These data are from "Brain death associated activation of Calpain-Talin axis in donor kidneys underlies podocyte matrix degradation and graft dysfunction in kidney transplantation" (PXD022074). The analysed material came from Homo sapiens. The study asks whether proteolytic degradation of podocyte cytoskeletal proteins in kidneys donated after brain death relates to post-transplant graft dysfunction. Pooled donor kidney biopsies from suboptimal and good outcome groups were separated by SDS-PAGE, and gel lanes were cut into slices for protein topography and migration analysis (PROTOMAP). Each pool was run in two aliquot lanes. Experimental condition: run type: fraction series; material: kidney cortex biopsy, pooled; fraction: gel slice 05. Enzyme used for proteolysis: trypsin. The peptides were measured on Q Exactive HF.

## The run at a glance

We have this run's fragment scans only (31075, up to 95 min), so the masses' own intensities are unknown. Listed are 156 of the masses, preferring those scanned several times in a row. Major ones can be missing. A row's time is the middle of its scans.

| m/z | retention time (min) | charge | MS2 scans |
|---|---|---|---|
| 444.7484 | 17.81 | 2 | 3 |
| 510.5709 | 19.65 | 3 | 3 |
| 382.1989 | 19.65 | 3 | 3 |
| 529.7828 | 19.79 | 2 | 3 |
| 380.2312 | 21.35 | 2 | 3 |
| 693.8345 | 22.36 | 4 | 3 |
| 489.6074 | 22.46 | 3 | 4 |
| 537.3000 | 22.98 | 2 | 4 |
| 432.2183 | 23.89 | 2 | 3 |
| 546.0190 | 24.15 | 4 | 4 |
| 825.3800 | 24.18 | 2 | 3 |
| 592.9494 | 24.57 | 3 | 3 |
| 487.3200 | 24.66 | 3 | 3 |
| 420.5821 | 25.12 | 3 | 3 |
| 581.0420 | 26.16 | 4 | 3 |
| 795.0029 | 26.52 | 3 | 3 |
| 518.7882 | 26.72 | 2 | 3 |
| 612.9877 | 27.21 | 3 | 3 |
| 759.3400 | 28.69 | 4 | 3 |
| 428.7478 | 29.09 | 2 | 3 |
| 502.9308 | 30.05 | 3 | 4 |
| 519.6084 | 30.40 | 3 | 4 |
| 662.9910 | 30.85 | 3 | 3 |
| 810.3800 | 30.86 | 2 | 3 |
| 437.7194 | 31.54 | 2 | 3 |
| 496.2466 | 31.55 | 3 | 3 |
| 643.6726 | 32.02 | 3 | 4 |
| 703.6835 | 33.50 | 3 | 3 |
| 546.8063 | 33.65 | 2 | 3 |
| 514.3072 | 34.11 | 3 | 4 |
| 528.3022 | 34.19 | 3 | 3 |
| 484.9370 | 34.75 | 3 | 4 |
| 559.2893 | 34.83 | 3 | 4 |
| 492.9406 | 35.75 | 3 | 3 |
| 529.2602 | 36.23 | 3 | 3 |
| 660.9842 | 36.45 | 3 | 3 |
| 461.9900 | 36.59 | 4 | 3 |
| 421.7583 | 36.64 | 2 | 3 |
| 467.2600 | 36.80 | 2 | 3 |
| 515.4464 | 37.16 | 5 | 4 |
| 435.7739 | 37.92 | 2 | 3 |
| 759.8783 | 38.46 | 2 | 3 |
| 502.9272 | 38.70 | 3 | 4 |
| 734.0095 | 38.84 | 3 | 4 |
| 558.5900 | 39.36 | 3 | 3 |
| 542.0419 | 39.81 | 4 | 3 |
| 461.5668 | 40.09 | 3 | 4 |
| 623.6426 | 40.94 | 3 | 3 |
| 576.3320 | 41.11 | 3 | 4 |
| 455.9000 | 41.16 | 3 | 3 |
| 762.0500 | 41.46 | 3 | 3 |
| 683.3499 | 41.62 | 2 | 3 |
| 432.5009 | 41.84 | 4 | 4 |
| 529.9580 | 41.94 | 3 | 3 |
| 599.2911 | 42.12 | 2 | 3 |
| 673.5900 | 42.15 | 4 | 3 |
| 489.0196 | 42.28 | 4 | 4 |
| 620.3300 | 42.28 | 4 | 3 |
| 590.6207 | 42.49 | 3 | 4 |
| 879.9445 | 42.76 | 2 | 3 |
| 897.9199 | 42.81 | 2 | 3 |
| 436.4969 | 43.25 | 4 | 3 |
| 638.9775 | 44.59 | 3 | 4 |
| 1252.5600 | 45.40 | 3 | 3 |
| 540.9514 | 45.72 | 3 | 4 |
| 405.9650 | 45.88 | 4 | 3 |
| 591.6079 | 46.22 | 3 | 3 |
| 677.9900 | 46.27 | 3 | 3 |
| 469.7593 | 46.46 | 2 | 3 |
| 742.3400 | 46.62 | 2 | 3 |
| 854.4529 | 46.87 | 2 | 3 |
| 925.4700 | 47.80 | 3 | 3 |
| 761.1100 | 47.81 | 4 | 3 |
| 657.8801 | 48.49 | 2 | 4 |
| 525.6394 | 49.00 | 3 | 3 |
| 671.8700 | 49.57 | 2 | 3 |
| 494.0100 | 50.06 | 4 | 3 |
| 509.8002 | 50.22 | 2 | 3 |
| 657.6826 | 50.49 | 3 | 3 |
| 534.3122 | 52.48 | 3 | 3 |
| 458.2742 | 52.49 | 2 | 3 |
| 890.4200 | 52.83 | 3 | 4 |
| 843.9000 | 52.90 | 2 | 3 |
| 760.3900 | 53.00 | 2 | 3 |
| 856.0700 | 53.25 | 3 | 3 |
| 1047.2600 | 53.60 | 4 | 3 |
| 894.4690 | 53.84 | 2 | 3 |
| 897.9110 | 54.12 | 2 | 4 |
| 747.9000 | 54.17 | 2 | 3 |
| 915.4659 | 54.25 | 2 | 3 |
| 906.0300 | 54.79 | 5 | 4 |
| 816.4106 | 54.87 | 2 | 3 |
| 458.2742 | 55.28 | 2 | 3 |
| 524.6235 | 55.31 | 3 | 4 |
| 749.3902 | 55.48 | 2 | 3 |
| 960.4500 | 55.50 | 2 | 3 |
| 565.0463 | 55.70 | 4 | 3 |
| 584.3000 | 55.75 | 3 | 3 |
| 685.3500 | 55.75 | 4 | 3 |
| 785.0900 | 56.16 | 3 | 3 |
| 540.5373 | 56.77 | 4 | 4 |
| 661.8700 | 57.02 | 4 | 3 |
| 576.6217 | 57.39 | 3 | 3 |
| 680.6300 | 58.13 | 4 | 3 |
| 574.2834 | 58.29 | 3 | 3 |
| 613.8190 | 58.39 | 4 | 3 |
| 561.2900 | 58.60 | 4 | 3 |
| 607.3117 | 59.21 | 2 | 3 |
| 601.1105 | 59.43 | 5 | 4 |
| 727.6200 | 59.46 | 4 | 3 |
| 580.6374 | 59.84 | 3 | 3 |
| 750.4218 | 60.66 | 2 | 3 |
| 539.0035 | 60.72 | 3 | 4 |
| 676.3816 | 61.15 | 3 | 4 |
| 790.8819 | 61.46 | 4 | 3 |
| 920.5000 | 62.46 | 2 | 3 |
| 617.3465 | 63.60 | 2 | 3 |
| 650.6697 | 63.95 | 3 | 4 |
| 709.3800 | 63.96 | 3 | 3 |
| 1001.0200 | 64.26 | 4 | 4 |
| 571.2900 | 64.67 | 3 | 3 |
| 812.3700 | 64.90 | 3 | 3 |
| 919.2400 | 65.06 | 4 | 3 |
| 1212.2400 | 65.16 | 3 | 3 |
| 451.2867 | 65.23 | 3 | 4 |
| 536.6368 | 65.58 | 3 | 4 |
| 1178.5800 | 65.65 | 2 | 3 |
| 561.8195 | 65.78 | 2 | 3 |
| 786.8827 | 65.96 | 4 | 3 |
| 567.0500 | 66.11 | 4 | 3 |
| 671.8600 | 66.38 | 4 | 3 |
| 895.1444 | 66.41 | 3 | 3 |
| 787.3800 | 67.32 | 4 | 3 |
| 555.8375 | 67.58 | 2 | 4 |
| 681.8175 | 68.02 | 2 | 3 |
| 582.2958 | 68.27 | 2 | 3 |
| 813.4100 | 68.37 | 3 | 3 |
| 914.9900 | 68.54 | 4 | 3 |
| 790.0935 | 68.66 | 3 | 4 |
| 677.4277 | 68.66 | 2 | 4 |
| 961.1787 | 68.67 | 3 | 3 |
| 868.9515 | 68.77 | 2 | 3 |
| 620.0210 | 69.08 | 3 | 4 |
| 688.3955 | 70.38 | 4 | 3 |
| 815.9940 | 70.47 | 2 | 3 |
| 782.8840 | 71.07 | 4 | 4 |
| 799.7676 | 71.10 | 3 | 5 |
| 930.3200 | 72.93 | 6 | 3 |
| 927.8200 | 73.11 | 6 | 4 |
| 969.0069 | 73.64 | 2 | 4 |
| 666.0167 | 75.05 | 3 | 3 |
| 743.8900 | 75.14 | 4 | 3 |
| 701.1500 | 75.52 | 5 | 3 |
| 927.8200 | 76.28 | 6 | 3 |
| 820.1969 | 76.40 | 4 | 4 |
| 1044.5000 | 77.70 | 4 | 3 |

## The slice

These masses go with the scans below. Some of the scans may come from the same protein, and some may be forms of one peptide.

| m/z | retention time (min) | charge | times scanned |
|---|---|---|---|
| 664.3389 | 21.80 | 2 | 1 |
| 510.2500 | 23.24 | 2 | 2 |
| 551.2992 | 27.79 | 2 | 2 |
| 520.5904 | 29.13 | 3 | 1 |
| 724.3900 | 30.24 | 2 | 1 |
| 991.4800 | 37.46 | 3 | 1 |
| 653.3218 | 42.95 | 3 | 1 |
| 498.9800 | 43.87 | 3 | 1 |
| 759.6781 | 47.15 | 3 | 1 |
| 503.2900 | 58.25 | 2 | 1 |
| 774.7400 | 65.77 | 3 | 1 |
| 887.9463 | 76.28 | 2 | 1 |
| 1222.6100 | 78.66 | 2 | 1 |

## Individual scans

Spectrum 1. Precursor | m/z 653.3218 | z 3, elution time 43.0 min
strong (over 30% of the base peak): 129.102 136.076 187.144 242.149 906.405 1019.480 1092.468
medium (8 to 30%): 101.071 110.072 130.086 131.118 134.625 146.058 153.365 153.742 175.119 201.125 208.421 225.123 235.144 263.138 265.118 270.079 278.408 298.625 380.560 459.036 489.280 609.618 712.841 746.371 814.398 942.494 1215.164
Assigned peaks: 101.071 imm. Q; 136.076 imm. Y; 175.119 y1; 225.123 b2-NH3; 242.149 b2; 489.280 y4; 712.841 y11 2+; 746.371 y6; 906.405 y7; 1019.480 y8
Peptide call: IQEYYNKLC[Carbamidomethyl]QEVTNR (high)
Protein: FYVE and coiled-coil domain-containing protein 1 (FYCO1, Q9BQS8)

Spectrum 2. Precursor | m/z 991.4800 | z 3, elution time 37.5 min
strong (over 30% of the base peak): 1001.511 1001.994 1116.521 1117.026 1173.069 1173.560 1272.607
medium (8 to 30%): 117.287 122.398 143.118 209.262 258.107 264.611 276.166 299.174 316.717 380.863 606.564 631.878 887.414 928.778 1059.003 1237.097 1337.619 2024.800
Assigned peaks: 143.118 a2; 299.174 b3; 1001.511 y17 2+; 1059.003 y18 2+; 1116.521 y19 2+; 1117.026 y19 2+ isotope; 1173.069 y20 2+; 1237.097 y21 2+; 1272.607 y10
Peptide call: GLQEAQLDDTKVQEGSQEEELRQANR picked at isotope +1 (low); alternatively GLQEAQLDDTKVQEGSQEEELRQAN[Deamidated]R (very low); alternatively GLQEAQLDDTKVQEGSQ[Deamidated]EEELRQANR (very low); alternatively GLQEAQLDDTKVQEGSQEEELRQ[Deamidated]ANR (very low)
Protein: FYVE and coiled-coil domain-containing protein 1 (FYCO1, Q9BQS8), if the peptide is right

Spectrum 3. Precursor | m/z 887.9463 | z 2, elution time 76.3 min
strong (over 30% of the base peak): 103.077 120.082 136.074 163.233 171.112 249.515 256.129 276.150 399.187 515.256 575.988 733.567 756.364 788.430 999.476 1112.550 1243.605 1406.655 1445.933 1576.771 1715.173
Assigned peaks: 120.082 imm. F; 136.074 imm. Y; 171.112 a2; 256.129 b3; 999.476 y8; 1112.550 y9; 1243.605 y10; 1406.655 y11; 1576.771 y13
Peptide call: TPGIYMLIFDNTFSR (fairly high)
Protein: FYVE and coiled-coil domain-containing protein 1 (FYCO1, Q9BQS8)

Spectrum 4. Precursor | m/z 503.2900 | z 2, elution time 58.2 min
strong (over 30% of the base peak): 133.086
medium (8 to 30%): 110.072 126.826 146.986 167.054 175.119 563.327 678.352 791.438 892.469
Assigned peaks: 175.119 y1; 563.327 y4; 678.352 y5; 791.438 y6
Peptide call: LTLDLFQR (high)
Protein: Protein TANC1 (TANC1, Q9C0D5)

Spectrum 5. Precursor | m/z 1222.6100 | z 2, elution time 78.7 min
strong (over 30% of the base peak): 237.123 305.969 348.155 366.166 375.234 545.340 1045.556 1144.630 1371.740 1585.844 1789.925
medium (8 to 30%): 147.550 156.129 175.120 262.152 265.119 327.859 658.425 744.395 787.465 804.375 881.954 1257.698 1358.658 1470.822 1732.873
Assigned peaks: 175.120 y1; 237.123 a2; 262.152 y2; 265.119 b2; 348.155 b3-H2O; 366.166 b3; 375.234 y3; 545.340 y5; 658.425 y6; 787.465 y7; 1045.556 y9; 1144.630 y10; 1257.698 y11; 1371.740 y12; 1470.822 y13; 1585.844 y14; 1789.925 y16
Peptide call: TYTMGTGFDVNIVEEELGIISR (high)
Protein: Kinesin-like protein KIF21A (KIF21A, Q7Z4S6)

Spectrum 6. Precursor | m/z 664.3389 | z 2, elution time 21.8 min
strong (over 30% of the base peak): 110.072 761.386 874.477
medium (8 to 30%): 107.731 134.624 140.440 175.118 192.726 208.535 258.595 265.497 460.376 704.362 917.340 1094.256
Assigned peaks: 110.072 imm. H; 175.118 y1; 704.362 y7; 761.386 y8; 874.477 y9
Peptide call: TSQHLGSGQSAVR (fairly high)
Protein: Protein TANC1 (TANC1, Q9C0D5)

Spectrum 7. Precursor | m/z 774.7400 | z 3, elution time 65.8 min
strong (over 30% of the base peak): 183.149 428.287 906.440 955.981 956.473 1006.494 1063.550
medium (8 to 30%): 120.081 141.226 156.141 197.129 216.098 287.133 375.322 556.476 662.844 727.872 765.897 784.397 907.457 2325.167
Assigned peaks: 120.081 imm. F; 197.129 b2; 727.872 y13 2+; 906.440 y16 2+; 955.981 y17 2+; 1006.494 y18 2+
Peptide call: VPLTVDEIASFGEGSRELFVR picked at isotope +1 (fairly high)
Protein: FYVE and coiled-coil domain-containing protein 1 (FYCO1, Q9BQS8)

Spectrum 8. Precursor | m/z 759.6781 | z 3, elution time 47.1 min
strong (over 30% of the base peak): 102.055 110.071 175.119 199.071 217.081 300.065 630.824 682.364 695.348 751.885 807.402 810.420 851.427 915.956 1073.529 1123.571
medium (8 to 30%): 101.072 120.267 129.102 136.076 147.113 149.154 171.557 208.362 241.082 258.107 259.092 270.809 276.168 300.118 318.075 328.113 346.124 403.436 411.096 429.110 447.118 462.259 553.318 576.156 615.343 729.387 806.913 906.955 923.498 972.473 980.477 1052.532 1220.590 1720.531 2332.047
Assigned peaks: 101.072 imm. Q; 102.055 imm. E; 110.071 imm. H; 175.119 y1; 199.071 int(SE-H2O); 217.081 int(SE); 241.082 int(EE-H2O); 258.107 int(QE); 259.092 int(EE); 300.065 b3-H2O; 318.075 b3; 328.113 int(SEE-H2O); 346.124 int(SEE); 429.110 b4-H2O; 447.118 b4; 462.259 y7 2+; 553.318 y4; 576.156 b5; 630.824 y10 2+; 682.364 y5; 695.348 y11 2+; 751.885 y12 2+; 806.913 y13-H2O 2+; 807.402 y13-NH3 2+; 810.420 y6; 851.427 y14 2+; 906.955 y15-H2O 2+; 915.956 y15 2+; 923.498 y7; 980.477 y16 2+; 1052.532 y8; 1123.571 y9
Peptide call: C[Pyro-carbamidomethyl]SSEEAQLEHAELQEQLHR (medium)
Protein: FYVE and coiled-coil domain-containing protein 1 (FYCO1, Q9BQS8), if the peptide is right

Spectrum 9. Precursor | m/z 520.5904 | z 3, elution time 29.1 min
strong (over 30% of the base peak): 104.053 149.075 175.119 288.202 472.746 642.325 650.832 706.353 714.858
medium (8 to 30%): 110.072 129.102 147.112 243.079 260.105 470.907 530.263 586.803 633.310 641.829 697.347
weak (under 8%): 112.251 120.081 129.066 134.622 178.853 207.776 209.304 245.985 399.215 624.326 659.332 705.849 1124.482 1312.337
Assigned peaks: 104.053 imm. M; 175.119 y1; 243.079 b2-NH3; 260.105 b2; 288.202 y2; 472.746 y7 2+; 530.263 y8 2+; 586.803 y9 2+; 641.829 y10-H2O 2+; 642.325 y5-NH3; 650.832 y10 2+; 705.849 y11-H2O 2+; 706.353 y11-NH3 2+; 714.858 y11 2+
Peptide call: MQQLDRENQELR (high)
Protein: FYVE and coiled-coil domain-containing protein 1 (FYCO1, Q9BQS8)

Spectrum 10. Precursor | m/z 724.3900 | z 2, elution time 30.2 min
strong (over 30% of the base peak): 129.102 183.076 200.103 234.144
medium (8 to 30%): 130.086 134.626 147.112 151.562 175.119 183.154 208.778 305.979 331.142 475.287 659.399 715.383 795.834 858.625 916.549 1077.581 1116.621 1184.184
Assigned peaks: 129.102 y1-H2O; 130.086 y1-NH3; 147.112 y1; 183.076 b2-NH3; 200.103 b2; 234.144 y2; 331.142 b3; 475.287 y4; 659.399 y6; 916.549 y8; 1116.621 y10
Peptide call: AQMAEKEAILQSK picked at isotope +1 (high)
Protein: FYVE and coiled-coil domain-containing protein 1 (FYCO1, Q9BQS8)

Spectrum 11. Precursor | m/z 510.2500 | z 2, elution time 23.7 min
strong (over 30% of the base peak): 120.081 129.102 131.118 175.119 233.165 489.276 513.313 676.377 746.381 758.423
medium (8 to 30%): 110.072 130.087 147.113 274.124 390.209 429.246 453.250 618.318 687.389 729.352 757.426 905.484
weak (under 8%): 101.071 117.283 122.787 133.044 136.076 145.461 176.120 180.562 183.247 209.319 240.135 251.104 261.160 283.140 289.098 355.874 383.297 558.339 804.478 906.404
Compared with scan 1, the neutral mass is about 938.46 Da lighter. The peaks in common include scan 1's y1, y4, y6 and y7.
Assigned peaks: 101.071 imm. Q; 133.044 imm. C(cam); 175.119 y1; 274.124 b2; 390.209 y3; 489.276 y4; 618.318 y5; 729.352 y6-NH3; 746.381 y6; 906.404 y7
Peptide call: LC[Carbamidomethyl]QEVTNR (high)
Protein: FYVE and coiled-coil domain-containing protein 1 (FYCO1, Q9BQS8)

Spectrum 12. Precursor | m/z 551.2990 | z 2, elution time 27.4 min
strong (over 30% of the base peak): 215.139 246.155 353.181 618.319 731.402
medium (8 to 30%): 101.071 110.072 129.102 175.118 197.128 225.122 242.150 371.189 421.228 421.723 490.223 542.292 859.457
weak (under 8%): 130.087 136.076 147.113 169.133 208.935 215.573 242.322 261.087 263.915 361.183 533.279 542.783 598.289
Assigned peaks: 101.071 imm. Q; 175.118 y1; 215.139 a2; 225.122 b2-H2O; 242.150 int(LQ); 246.155 y2; 353.181 b3-H2O; 361.183 y3; 371.189 b3; 421.228 y7-H2O 2+; 421.723 y7-NH3 2+; 490.223 y4; 542.292 p-H2O 2+; 542.783 p-NH3 2+; 618.319 y5; 731.402 y6; 859.457 y7
Peptide call: ELQLKEDAR (high)
Protein: FYVE and coiled-coil domain-containing protein 1 (FYCO1, Q9BQS8)

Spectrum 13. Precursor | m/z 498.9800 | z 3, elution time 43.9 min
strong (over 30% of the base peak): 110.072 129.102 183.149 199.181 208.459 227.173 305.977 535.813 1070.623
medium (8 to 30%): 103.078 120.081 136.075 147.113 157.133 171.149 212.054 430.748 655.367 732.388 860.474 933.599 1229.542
Assigned peaks: 129.102 y1-H2O; 147.113 y1; 199.181 a2; 227.173 b2; 430.748 y8 2+; 535.813 y10 2+; 732.388 y7; 860.474 y8; 1070.623 y10
Peptide call: IIVVPLKENSALAK (fairly high)
Protein: Kinesin-like protein KIF13A (KIF13A, Q9H1H9)

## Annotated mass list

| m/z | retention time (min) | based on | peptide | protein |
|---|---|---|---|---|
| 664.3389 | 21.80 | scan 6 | TSQHLGSGQSAVR | TANC1 |
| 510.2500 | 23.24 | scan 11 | LC[Carbamidomethyl]QEVTNR | FYCO1 |
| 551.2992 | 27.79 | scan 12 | ELQLKEDAR | FYCO1 |
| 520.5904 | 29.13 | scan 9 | MQQLDRENQELR | FYCO1 |
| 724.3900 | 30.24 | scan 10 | AQMAEKEAILQSK picked at isotope +1 | FYCO1 |
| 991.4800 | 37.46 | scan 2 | GLQEAQLDDTKVQEGSQEEELRQANR picked at isotope +1 (uncertain) | FYCO1, if the peptide is right |
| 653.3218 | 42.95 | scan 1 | IQEYYNKLC[Carbamidomethyl]QEVTNR | FYCO1 |
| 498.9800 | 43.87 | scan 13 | IIVVPLKENSALAK | KIF13A |
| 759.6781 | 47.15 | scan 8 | C[Pyro-carbamidomethyl]SSEEAQLEHAELQEQLHR (uncertain) | FYCO1, if the peptide is right |
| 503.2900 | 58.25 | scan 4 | LTLDLFQR | TANC1 |
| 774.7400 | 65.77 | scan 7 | VPLTVDEIASFGEGSRELFVR picked at isotope +1 | FYCO1 |
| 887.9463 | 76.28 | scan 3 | TPGIYMLIFDNTFSR | FYCO1 |
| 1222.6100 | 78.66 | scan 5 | TYTMGTGFDVNIVEEELGIISR | KIF21A |

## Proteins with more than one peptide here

- Scans 1, 3, 7, 9, 10, 11 and 12: 7 peptides of FYVE and coiled-coil domain-containing protein 1 (FYCO1, Q9BQS8). These scans cover residues 253-264, 434-442, 693-705, 1102-1116, 1350-1370 and 1440-1454 of its 1478 residues. Scans 2 and 8 may belong here too.
- Scans 4 and 6: 2 peptides of Protein TANC1 (TANC1, Q9C0D5). These scans cover residues 709-716 and 1536-1548 of its 1861 residues.